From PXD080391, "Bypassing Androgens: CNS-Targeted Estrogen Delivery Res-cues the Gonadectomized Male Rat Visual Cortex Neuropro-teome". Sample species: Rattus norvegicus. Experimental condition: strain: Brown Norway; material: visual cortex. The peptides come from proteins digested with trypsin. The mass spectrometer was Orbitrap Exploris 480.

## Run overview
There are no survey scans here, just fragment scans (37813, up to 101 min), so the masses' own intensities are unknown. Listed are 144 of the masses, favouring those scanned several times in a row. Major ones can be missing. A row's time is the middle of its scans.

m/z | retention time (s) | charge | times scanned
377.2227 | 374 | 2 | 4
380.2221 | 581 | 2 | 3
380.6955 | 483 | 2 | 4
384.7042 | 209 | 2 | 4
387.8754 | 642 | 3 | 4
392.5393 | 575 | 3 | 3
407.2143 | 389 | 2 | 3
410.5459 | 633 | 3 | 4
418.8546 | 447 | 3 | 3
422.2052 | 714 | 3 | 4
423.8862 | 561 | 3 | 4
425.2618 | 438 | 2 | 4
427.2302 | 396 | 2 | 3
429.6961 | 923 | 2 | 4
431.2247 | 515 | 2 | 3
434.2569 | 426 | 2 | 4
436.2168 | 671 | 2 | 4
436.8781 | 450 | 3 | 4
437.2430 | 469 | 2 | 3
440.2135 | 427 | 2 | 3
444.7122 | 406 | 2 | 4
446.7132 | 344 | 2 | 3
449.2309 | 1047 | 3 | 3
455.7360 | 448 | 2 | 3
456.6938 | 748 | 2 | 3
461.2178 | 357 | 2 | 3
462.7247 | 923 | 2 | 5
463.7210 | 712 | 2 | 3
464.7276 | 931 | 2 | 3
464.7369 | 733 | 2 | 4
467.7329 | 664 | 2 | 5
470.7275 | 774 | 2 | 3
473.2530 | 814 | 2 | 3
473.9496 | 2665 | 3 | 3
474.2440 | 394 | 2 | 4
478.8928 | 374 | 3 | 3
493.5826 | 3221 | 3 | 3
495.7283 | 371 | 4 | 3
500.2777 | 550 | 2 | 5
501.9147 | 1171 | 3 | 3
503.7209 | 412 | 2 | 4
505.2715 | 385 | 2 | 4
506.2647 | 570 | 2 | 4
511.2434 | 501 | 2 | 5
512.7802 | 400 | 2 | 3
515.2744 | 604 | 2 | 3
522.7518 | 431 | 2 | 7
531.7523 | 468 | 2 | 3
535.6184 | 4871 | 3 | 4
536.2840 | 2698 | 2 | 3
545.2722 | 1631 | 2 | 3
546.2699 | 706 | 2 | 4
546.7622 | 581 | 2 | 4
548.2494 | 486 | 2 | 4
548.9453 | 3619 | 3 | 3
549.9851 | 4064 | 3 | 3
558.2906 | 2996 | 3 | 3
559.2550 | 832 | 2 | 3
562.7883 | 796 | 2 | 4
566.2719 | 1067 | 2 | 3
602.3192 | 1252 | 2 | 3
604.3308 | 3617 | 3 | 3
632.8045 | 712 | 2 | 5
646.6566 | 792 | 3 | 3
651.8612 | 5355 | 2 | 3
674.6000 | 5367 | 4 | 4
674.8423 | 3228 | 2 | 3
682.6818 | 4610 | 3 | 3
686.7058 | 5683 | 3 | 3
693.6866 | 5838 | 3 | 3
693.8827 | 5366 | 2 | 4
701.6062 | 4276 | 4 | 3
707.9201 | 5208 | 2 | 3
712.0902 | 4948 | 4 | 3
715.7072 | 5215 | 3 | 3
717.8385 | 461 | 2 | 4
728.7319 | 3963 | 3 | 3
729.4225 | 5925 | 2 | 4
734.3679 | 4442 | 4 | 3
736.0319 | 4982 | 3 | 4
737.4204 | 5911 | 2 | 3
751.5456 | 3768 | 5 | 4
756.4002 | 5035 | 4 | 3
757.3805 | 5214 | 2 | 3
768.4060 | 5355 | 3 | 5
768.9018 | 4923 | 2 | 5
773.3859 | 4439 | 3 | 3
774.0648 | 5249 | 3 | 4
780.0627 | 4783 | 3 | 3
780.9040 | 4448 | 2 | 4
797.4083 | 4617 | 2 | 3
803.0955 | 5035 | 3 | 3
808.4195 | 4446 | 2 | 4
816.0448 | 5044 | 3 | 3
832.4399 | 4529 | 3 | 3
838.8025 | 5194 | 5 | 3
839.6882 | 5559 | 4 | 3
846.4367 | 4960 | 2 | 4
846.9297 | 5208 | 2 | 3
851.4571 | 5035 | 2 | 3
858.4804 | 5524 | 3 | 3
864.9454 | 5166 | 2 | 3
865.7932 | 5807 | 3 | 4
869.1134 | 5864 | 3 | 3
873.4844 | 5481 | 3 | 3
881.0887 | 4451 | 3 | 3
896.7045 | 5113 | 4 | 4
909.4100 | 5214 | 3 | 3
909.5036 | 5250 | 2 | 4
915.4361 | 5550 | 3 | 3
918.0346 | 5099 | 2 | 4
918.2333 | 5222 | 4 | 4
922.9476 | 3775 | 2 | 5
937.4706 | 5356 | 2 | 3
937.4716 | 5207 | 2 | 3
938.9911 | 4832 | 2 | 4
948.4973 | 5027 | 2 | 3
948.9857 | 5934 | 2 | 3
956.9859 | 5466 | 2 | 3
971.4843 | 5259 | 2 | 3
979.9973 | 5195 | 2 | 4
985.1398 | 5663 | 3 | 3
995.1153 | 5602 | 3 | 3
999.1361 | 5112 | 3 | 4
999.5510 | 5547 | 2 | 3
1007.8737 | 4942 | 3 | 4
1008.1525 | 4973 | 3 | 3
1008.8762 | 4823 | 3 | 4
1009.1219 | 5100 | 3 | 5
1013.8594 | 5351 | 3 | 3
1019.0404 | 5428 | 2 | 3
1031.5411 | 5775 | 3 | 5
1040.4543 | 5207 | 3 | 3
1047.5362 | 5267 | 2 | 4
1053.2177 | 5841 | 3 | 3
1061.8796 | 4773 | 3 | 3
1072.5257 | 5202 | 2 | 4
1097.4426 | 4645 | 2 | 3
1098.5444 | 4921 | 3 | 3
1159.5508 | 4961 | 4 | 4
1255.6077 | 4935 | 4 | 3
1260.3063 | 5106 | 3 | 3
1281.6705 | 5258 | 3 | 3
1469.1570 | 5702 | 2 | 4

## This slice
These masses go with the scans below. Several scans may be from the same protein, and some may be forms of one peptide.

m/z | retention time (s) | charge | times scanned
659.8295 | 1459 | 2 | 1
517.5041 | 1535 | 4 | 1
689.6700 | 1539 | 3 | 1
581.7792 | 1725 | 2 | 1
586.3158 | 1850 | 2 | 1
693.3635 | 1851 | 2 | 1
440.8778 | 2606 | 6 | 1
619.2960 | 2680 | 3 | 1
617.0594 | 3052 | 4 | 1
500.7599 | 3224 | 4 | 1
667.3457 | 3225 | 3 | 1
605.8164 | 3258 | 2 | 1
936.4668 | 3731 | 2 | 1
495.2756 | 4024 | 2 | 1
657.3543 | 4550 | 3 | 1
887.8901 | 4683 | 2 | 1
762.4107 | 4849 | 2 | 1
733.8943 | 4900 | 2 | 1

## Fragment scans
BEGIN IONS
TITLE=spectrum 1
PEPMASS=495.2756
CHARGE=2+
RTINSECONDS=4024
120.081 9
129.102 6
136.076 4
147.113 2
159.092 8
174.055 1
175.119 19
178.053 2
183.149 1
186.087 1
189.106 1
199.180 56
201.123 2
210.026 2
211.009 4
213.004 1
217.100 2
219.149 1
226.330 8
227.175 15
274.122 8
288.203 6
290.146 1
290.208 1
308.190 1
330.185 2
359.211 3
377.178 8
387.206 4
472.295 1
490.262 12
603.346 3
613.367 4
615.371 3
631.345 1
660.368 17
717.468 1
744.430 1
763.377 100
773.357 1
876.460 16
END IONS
Putative IDs:
- WSLLLSDR (0.99)
Peaks accounted for: 175.12 = y1, 490.26 = y4, 274.12 = b2, 159.09 = immonium W, 377.18 = y3, 387.21 = b3, 613.37 = b5, 603.35 = y5, 359.21 = a3, 290.15 = y2

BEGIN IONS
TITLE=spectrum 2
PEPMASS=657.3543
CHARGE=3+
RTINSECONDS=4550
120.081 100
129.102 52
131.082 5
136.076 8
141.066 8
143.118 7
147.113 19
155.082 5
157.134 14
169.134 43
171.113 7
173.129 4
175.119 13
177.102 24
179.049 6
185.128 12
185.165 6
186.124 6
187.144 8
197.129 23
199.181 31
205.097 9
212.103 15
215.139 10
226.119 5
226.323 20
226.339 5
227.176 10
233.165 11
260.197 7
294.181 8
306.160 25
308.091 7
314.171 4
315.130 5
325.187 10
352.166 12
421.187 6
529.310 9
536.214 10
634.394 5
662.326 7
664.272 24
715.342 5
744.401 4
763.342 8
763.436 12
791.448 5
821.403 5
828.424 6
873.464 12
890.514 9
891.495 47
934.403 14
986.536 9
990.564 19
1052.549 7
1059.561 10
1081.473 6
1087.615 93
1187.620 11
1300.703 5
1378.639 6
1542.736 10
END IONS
Putative IDs:
- LAEWVAIQSVSAWPEKR (0.90)
Peaks accounted for: 157.13 = a2, 175.12 = y1, 185.13 = b2, 873.46 = y7, 1187.62 = y10, 1059.56 = y9, 529.31 = y4, 1300.70 = y11, 314.17 = b3
Further peaks fit a co-eluting peptide: GFFIKPTVFGNVQDDMR, 3+, precursor 657.66. Ions: 205.10 = b2, 306.16 = y2, 352.17 = b3, 421.19 = y3, 536.21 = y4, 664.27 = y5, 763.34 = y6, 791.45 = b7, 890.51 = b8, 934.40 = y8, 1081.47 = y9, 1378.64 = y12

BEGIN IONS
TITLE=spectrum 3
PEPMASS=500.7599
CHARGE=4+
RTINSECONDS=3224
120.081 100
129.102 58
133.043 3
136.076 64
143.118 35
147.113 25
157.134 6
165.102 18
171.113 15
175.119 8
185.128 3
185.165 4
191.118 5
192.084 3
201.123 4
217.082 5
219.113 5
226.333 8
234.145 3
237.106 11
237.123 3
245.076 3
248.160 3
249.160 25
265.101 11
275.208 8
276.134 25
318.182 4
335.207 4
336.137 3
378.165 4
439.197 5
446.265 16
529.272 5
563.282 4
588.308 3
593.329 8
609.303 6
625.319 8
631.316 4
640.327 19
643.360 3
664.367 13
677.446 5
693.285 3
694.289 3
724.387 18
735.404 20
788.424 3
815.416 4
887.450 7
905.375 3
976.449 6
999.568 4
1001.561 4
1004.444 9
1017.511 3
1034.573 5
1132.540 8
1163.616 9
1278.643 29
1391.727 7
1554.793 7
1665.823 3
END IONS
Putative IDs:
- AVFQYIDENQDRFVKK (0.99)
Peaks accounted for: 120.08 = immonium F, 136.08 = immonium Y, 129.10 = y1-H2O, 143.12 = a2, 1278.64 = y10, 276.13 = internal FQ, 147.11 = y1, 171.11 = b2, 1163.62 = y9, 275.21 = y2, 1554.79 = y12, 1391.73 = y11, 609.30 = b5, 1034.57 = y8, 217.08 = internal DE-CO, 677.45 = y5, 439.20 = internal FQY, 631.32 = y10-NH3++, 318.18 = b3, 245.08 = internal DE, 1665.82 = y13-NH3

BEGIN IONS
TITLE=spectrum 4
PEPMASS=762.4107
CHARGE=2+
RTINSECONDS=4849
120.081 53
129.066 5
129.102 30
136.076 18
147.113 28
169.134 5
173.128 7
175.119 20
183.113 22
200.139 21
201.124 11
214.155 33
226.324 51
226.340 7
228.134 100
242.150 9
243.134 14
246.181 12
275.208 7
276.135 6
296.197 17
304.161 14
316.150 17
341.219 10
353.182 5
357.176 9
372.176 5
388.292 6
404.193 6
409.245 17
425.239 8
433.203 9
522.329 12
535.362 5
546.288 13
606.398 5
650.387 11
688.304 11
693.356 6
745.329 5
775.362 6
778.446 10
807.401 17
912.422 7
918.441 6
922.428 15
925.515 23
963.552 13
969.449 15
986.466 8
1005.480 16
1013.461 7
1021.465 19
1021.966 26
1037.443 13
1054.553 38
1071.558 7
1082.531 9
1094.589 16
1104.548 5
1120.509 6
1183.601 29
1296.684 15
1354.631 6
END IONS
Putative IDs:
- LNLEEFQQLYVK (0.99)
Peaks accounted for: 228.13 = b2, 120.08 = immonium F, 1054.55 = y8, 129.10 = y1-H2O, 1183.60 = y9, 147.11 = y1, 925.52 = y7, 200.14 = a2, 136.08 = immonium Y, 409.25 = y3, 1296.68 = y10, 243.13 = internal LE, 522.33 = y4, 246.18 = y2, 650.39 = y5, 341.22 = b3, 778.45 = y6, 357.18 = internal NLE, 276.14 = internal FQ, 404.19 = internal FQQ, 372.18 = internal LEE
Further peaks fit a co-eluting peptide: QLPFRGDDGIFDDNFIEER, 3+, precursor 761.69. Ions: 175.12 = y1, 242.15 = b2, 304.16 = y2, 433.20 = y3, 546.29 = y4, 693.36 = y5, 807.40 = y6, 922.43 = y7, 986.47 = b9, 1354.63 = y11

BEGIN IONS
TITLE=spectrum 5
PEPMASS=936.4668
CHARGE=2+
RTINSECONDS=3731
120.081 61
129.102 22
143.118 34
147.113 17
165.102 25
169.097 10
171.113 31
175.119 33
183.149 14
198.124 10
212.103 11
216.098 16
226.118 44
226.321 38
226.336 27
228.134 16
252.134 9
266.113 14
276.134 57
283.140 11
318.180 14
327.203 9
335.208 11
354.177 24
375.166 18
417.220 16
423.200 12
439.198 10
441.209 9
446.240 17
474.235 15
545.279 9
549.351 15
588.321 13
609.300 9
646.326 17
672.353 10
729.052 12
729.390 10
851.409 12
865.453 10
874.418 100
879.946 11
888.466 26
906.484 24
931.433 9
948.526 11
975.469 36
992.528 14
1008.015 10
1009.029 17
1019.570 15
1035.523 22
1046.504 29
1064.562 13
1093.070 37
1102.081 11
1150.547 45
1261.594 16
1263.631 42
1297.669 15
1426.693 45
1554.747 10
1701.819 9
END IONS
Relative to scan 3, this peptide measures about 128.09 Da lighter. Shared peaks include scan 3's b2, b3, b5 and y1. Shifted by that mass: scan 3's y5 to 549.35 (y4 here), y8 to 906.48 (y7 here), y9 to 1035.52 (y8 here), y10 to 1150.55 (y9 here), y11 to 1263.63 (y10 here).
Putative IDs:
- AVFQYIDENQDRFVK (0.99)
Peaks accounted for: 120.08 = immonium F, 1150.55 = y9, 1426.69 = y11, 1263.63 = y10, 143.12 = a2, 171.11 = b2, 888.47 = y7-H2O, 906.48 = y7, 1035.52 = y8, 129.10 = y1-H2O, 147.11 = y1, 446.24 = b4, 549.35 = y4, 318.18 = b3, 851.41 = y13++, 1554.75 = y12, 439.20 = internal FQY, 609.30 = b5, 1701.82 = y13

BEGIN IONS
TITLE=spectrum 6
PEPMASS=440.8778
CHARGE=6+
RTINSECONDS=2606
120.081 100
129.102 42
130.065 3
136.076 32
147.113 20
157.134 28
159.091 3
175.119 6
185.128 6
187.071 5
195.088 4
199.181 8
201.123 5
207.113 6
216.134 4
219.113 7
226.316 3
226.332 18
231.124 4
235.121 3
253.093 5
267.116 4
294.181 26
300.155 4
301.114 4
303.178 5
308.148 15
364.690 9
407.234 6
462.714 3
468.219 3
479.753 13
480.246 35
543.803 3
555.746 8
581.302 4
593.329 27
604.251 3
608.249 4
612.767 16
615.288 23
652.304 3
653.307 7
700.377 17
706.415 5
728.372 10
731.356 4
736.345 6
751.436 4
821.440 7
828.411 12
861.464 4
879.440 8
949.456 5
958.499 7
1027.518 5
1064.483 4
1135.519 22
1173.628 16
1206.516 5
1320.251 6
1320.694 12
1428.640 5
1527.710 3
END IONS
Putative IDs:
- VYMGHGGKPWVSDFNHPHYQAGR (0.90)
Peaks accounted for: 120.08 = immonium F, 136.08 = immonium Y, 828.41 = y7, 175.12 = y1, 303.18 = y3, 1428.64 = y12, 731.36 = y6, 1527.71 = y13, 159.09 = immonium W
Further peaks fit a co-eluting peptide: FSKHDIIGEFK, 3+, precursor 440.90. Ions: 147.11 = y1, 294.18 = y2, 480.25 = y4, 593.33 = y5, 615.29 = b5, 706.42 = y6, 728.37 = b6, 821.44 = y7, 958.50 = y8, 1027.52 = b9, 1173.63 = y10

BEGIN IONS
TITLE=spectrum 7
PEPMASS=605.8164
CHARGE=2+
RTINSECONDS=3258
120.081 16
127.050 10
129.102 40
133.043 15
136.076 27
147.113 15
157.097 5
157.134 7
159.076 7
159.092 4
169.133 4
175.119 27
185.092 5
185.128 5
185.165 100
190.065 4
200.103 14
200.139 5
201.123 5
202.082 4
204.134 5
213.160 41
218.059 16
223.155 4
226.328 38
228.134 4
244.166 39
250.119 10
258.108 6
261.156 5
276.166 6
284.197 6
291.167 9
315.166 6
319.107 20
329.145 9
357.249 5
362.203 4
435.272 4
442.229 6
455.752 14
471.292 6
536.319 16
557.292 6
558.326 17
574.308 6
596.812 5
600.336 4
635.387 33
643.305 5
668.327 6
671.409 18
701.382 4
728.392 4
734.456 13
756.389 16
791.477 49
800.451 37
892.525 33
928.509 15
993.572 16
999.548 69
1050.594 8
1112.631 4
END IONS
Putative IDs:
- C[Carbamidomethyl]GTTGVVTFIR (0.99)
Peaks accounted for: 791.48 = y7, 892.53 = y8, 635.39 = y5, 175.12 = y1, 319.11 = b3, 993.57 = y9, 120.08 = immonium F, 536.32 = y4, 218.06 = b2, 133.04 = a1, 734.46 = y6, 1050.59 = y10, 596.81 = parent-H2O++, 190.07 = a2, 435.27 = y3
Further peaks fit a co-eluting peptide: VIAQELSNLPK, 2+, precursor 606.35. Ions: 147.11 = y1, 213.16 = b2, 244.17 = y2, 284.20 = b3, 357.25 = y3, 471.29 = y4, 558.33 = y5, 671.41 = y6, 800.45 = y7, 928.51 = y8, 999.55 = y9, 1112.63 = y10

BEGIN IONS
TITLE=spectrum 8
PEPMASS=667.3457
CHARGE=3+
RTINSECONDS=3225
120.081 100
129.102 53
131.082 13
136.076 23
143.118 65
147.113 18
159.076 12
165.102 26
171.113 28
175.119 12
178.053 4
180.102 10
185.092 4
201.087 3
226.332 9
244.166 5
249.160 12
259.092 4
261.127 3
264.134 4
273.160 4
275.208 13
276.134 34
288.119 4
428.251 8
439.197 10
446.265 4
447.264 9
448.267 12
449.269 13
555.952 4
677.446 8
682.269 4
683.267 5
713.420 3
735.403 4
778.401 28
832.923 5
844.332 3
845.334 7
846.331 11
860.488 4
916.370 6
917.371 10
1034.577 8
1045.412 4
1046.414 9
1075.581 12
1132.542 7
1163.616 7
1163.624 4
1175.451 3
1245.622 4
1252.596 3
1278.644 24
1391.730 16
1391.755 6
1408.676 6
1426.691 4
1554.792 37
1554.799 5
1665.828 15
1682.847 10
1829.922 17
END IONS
Same neutral mass as scan 3, in a different charge state and at about the same time. Shared peaks include that scan's y1, y2, y5, y8, y9, y10, y11 and y12.
Putative IDs:
- AVFQYIDENQDRFVKK (0.99)
Peaks accounted for: 120.08 = immonium F, 143.12 = a2, 129.10 = y1-H2O, 1554.79 = y12, 276.13 = internal FQ, 171.11 = b2, 1278.64 = y10, 136.08 = immonium Y, 147.11 = y1, 1829.92 = y14, 1391.73 = y11, 1665.83 = y13-NH3, 275.21 = y2, 439.20 = internal FQY, 1682.85 = y13, 1034.58 = y8, 677.45 = y5, 1163.62 = y9, 832.92 = y13-H2O++

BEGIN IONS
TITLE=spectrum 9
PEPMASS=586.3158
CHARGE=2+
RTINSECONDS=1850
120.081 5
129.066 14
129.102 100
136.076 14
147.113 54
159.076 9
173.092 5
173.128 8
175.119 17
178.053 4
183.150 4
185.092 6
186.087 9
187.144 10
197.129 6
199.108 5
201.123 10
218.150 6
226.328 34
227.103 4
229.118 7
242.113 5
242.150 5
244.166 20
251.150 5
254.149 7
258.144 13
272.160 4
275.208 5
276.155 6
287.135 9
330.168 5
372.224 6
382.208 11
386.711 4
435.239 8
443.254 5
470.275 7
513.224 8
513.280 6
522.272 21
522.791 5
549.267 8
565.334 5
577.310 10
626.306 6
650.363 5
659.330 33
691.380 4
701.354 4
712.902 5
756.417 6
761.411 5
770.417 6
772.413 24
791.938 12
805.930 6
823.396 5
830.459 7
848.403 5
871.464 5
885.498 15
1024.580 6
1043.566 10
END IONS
Putative IDs:
- GAGTLLHSC[Carbamidomethyl]KK (0.99)
Peaks accounted for: 129.10 = y1-H2O, 147.11 = y1, 659.33 = y5, 772.41 = y6, 522.27 = y4, 885.50 = y7, 129.07 = b2, 382.21 = b5-H2O, 577.31 = parent-H2O++, 1043.57 = y9, 287.14 = b4, 186.09 = b3, 513.22 = internal HSC[Carbamidomethyl]K, 435.24 = y3, 254.15 = internal GTL-H2O, 513.28 = y9-H2O++, 443.25 = y7++, 650.36 = b7, 330.17 = y5++, 275.21 = y2, 272.16 = internal GTL, 386.71 = y6++

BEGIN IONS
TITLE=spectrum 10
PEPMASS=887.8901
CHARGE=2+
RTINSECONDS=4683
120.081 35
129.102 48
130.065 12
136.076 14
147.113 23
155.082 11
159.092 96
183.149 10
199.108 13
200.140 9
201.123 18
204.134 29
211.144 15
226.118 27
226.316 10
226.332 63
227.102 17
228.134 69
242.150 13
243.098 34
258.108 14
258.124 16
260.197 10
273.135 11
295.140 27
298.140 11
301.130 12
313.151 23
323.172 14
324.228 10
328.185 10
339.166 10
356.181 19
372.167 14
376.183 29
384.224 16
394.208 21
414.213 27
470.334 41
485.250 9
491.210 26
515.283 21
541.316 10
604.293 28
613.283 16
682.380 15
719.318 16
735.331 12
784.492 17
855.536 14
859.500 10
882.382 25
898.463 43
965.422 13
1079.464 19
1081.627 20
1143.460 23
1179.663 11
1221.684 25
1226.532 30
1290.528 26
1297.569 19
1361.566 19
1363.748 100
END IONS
Putative IDs:
- LNWAFNM[Oxidation]YDLDGDGK (0.99)
Peaks accounted for: 159.09 = immonium W, 228.13 = b2, 129.10 = y1-H2O, 120.08 = immonium F, 1226.53 = y11-CH4SO, 376.18 = y4, 204.13 = y2, 604.29 = y6, 414.21 = b3, 491.21 = y5, 1290.53 = y11, 882.38 = y8, 147.11 = y1, 1143.46 = y10, 1361.57 = y12, 1297.57 = y12-CH4SO, 1079.46 = y10-CH4SO, 719.32 = y7, 372.17 = internal NWA, 136.08 = immonium Y, 965.42 = y9-CH4SO, 485.25 = b4, 200.14 = a2

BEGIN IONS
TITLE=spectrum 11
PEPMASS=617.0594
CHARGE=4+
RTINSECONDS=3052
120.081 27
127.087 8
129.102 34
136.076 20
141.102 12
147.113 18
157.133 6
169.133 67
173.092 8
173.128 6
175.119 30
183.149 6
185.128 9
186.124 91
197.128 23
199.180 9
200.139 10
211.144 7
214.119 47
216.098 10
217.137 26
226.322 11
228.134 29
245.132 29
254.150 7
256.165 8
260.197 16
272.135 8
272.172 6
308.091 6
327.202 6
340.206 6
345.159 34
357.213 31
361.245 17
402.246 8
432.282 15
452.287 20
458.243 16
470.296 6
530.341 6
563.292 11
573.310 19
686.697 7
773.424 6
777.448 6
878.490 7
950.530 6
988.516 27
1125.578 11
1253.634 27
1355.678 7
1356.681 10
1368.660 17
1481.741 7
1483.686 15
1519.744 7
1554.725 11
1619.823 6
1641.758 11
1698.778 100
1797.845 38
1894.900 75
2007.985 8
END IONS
Putative IDs:
- NVMLLPVGSADDGAHSQNEKLNR (0.99)
Peaks accounted for: 1698.78 = y16, 186.12 = a2, 1894.90 = y18, 169.13 = internal PV-CO, 214.12 = b2, 1797.85 = y17, 345.16 = b3, 175.12 = y1, 228.13 = internal LN, 245.13 = internal ML, 1253.63 = y11, 988.52 = y8, 217.14 = internal ML-CO, 197.13 = internal PV, 1368.66 = y12, 458.24 = b4, 1483.69 = y13, 1554.73 = y14, 1641.76 = y15, 1125.58 = y9, 563.29 = y9++, 216.10 = internal SQ, 200.14 = internal LN-CO, 272.14 = y2-NH3, 402.25 = y3, 2007.99 = y19, 254.15 = internal PVG, 211.14 = internal LP, 183.15 = internal LP-CO, 530.34 = y4, 773.42 = y6

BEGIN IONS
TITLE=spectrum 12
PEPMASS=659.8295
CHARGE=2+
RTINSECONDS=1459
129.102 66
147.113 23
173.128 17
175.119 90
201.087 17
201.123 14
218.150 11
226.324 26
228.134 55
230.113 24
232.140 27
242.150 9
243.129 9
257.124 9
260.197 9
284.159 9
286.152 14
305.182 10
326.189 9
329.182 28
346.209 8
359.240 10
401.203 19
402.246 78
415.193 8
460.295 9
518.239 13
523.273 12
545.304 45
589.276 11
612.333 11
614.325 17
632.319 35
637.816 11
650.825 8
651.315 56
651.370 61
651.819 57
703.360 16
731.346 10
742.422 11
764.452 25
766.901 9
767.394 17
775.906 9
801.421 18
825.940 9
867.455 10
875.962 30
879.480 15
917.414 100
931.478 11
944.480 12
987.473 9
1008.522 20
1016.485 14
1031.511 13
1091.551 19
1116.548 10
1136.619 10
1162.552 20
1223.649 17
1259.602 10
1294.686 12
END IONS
Putative IDs:
- RMTEAAAADVQR (0.99)
Peaks accounted for: 917.41 = b9, 175.12 = y1, 402.25 = y3, 651.82 = parent-NH3++ isotope, 651.32 = parent-NH3++, 1162.55 = y11, 801.42 = y8, 703.36 = a7, 1016.49 = b10, 286.15 = y2-NH3, 518.24 = b4, 1031.51 = y10, 589.28 = b5, 731.35 = b7, 650.83 = parent-H2O++
Further peaks fit a co-eluting peptide: VQTVQQASKEDIPGRGHK, 3+, precursor 660.02. Ions: 147.11 = y1, 228.13 = b2, 329.18 = b3, 651.37 = y6, 764.45 = y7, 879.48 = y8, 1008.52 = y9, 1136.62 = y10, 1223.65 = y11, 1294.69 = y12

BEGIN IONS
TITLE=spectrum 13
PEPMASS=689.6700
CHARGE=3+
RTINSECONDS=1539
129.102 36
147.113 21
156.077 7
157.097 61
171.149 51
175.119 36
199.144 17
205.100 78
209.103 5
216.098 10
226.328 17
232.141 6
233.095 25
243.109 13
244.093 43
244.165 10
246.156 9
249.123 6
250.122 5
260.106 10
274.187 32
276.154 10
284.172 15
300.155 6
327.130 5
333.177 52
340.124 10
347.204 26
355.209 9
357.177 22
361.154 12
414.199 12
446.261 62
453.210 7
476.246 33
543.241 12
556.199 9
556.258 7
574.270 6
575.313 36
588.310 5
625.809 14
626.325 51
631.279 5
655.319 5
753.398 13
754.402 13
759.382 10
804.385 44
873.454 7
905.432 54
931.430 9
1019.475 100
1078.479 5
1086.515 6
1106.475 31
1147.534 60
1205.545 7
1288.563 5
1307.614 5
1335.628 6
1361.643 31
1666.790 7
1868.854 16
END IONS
Putative IDs:
- VVSDHLKENNGDSSMVAHK (0.90)
Peaks accounted for: 171.15 = a2, 129.10 = y1-H2O, 147.11 = y1, 199.14 = b2, 1868.85 = y17, 284.17 = y2, 759.38 = y7, 355.21 = y3, 931.43 = y9, 1666.79 = y15, 655.32 = y6-NH3, 1288.56 = y12
Further peaks fit a co-eluting peptide: TMQNTNDVETAR, 2+, precursor 690.32. Ions: 175.12 = y1, 233.10 = b2, 246.16 = y2, 347.20 = y3, 361.15 = b3, 476.25 = y4, 575.31 = y5, 804.39 = y7, 905.43 = y8, 1019.48 = y9, 1147.53 = y10

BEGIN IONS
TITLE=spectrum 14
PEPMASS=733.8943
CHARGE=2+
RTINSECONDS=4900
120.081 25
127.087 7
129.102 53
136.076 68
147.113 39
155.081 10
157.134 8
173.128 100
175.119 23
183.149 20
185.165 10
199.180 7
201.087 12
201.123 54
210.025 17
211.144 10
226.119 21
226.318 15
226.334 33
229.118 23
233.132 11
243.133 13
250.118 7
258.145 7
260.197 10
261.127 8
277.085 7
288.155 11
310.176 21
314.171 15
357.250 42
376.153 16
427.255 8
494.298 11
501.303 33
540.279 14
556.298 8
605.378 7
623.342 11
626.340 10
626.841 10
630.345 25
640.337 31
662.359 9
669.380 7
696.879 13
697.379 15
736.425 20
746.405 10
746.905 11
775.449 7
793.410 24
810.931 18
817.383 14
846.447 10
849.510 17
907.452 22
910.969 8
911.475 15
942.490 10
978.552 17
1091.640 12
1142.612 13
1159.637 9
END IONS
Putative IDs:
- VEM[Oxidation]LEIIEAIYK (0.99)
Peaks accounted for: 136.08 = immonium Y, 201.12 = a2, 129.10 = y1-H2O, 147.11 = y1, 229.12 = b2, 310.18 = y2, 736.43 = y6, 978.55 = y8, 849.51 = y7, 376.15 = b3, 314.17 = internal IEA, 1091.64 = y9, 623.34 = y5, 494.30 = y4, 427.26 = internal IIEA

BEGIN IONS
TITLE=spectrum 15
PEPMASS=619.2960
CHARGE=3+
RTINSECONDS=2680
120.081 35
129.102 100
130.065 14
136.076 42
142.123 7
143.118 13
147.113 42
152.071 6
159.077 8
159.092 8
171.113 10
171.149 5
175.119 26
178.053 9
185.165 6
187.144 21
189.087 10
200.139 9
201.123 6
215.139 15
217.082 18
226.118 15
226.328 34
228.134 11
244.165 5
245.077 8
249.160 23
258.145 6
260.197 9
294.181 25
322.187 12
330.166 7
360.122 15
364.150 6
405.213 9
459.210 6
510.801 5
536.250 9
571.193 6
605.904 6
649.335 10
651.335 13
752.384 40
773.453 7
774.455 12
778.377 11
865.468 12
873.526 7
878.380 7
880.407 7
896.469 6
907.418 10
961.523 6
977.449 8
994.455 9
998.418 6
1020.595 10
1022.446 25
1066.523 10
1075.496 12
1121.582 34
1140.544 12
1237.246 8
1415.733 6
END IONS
Putative IDs:
- M[Oxidation]DKNKDDQITLDEFK (0.90)
Peaks accounted for: 129.10 = y1-H2O, 147.11 = y1, 752.38 = y6, 120.08 = immonium F, 294.18 = y2, 651.34 = y5, 865.47 = y7, 405.21 = y3-H2O

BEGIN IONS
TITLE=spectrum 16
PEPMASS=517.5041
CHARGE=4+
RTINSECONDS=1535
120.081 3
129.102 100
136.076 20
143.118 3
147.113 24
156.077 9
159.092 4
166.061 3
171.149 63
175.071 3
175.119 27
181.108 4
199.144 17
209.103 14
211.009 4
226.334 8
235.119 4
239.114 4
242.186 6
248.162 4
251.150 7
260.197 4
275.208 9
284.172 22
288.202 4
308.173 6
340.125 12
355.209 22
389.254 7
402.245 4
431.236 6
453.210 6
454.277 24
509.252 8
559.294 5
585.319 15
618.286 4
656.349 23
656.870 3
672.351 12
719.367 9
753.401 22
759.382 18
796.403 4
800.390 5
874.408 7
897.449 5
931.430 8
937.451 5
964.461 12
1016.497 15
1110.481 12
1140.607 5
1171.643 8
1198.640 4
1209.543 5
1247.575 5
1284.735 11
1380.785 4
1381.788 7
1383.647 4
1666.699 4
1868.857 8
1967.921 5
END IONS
Same neutral mass as scan 13, at another charge and at about the same time. Recurring here: scan 13's b2, y1, y2, y3, y7, y9 and y17.
Putative IDs:
- VVSDHLKENNGDSSMVAHK (0.99)
Peaks accounted for: 129.10 = y1-H2O, 171.15 = a2, 147.11 = y1, 454.28 = y4, 284.17 = y2, 355.21 = y3, 759.38 = y7, 199.14 = b2, 585.32 = y5, 340.13 = internal SDH, 672.35 = y6, 1868.86 = y17, 931.43 = y9, 874.41 = y8, 453.21 = internal SDHL, 308.17 = internal VAH, 1967.92 = y18

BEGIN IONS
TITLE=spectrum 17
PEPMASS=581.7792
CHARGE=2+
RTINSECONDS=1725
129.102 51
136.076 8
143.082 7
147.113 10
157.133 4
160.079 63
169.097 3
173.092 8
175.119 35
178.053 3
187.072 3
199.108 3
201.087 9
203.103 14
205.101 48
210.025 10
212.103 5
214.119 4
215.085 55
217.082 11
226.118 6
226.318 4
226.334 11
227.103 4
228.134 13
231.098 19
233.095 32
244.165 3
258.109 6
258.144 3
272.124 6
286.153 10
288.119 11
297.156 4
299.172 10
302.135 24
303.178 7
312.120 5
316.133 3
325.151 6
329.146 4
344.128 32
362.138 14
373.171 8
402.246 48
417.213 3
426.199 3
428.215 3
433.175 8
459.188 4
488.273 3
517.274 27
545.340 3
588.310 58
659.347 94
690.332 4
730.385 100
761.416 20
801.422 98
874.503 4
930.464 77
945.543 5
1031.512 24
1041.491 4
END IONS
Relative to scan 12, the neutral mass is about 156.10 Da lighter. Recurring here: scan 12's y1, y3, y8 and y10. Moved by the same mass: scan 12's b4 to 362.14 (b3 here), b5 to 433.18 (b4 here).
Putative IDs:
- MTEAAAADVQR (0.99)
Peaks accounted for: 730.39 = y7, 801.42 = y8, 659.35 = y6, 930.46 = y9, 588.31 = y5, 215.09 = b2-H2O, 205.10 = a2, 402.25 = y3, 175.12 = y1, 344.13 = b3-H2O, 233.10 = b2, 517.27 = y4, 1031.51 = y10, 302.14 = internal TEA, 231.10 = internal TE, 362.14 = b3, 203.10 = internal TE-CO, 228.13 = internal VQ, 286.15 = y2-NH3, 201.09 = internal EA, 433.18 = b4, 173.09 = internal EA-CO, 373.17 = internal TEAA, 303.18 = y2, 143.08 = internal AA, 258.11 = internal AAD, 272.12 = internal EAA, 214.12 = internal AAA, 329.15 = internal AAAD, 187.07 = internal AD

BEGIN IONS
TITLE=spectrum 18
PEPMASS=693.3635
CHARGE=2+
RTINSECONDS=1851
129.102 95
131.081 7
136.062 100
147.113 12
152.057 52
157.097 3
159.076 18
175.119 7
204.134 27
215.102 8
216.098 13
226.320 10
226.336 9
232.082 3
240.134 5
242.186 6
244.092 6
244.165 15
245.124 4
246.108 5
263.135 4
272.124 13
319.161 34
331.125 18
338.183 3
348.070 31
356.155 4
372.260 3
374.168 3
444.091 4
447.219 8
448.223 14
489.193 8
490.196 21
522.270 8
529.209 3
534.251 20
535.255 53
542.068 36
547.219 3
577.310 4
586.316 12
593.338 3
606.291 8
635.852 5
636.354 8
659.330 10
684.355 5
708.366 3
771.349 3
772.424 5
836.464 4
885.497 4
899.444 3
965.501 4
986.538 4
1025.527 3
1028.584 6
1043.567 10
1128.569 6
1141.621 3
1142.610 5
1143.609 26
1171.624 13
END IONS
Compared with scan 9, the neutral mass is about 214.10 Da heavier. Shared peaks include scan 9's y1, y4, y5, y7 and y9.
Putative IDs:
- DVGAGTLLHSC[Carbamidomethyl]KK (0.90)
Peaks accounted for: 129.10 = y1-H2O, 1171.62 = y11, 272.12 = b3, 586.32 = y11++, 147.11 = y1, 1043.57 = y9, 659.33 = y5, 522.27 = y4, 215.10 = b2, 684.36 = parent-H2O++, 635.85 = y12++, 885.50 = y7, 577.31 = y11-H2O++, 986.54 = y8

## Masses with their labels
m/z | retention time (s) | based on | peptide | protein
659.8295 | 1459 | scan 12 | RMTEAAAADVQR | Cndp2
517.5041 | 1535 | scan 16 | VVSDHLKENNGDSSMVAHK | Ppm1e
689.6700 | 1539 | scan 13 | VVSDHLKENNGDSSMVAHK | Ppm1e
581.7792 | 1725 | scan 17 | MTEAAAADVQR | Cndp2
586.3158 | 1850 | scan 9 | GAGTLLHSC[Carbamidomethyl]KK | Cndp2
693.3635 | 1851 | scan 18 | DVGAGTLLHSC[Carbamidomethyl]KK | Cndp2
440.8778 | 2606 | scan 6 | VYMGHGGKPWVSDFNHPHYQAGR | Cndp2
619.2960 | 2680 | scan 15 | M[Oxidation]DKNKDDQITLDEFK | Vsnl1
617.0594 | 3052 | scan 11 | NVMLLPVGSADDGAHSQNEKLNR | Cndp2
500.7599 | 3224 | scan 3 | AVFQYIDENQDRFVKK | Cndp2
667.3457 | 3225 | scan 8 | AVFQYIDENQDRFVKK | Cndp2
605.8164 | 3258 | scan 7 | C[Carbamidomethyl]GTTGVVTFIR | Ppm1e
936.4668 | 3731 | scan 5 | AVFQYIDENQDRFVK | Cndp2
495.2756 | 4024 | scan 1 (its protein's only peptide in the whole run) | WSLLLSDR | Atp7b (rests on one peptide)
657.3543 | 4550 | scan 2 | LAEWVAIQSVSAWPEKR | Cndp2
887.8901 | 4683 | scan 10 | LNWAFNM[Oxidation]YDLDGDGK | Vsnl1
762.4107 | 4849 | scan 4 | LNLEEFQQLYVK | Vsnl1
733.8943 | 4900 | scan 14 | VEM[Oxidation]LEIIEAIYK | Vsnl1

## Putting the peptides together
- Scans 2, 3, 5, 6, 8, 9, 11, 12, 17 and 18: 9 peptides of Cytosolic non-specific dipeptidase (Cndp2, Q6Q0N1). These scans cover residues 6-38, 43-54, 290-302, 376-398 and 431-453 of its 475 residues.
- Scans 4, 10, 14 and 15: 4 peptides of Visinin-like protein 1 (Vsnl1, P62762). These scans cover residues 43-54, 101-115, 119-130 and 158-172 of its 191 residues.
- Scans 7, 13 and 16: 2 peptides of Protein phosphatase 1E (Ppm1e, Q80Z30). These scans cover residues 325-335 and 446-464 of its 750 residues.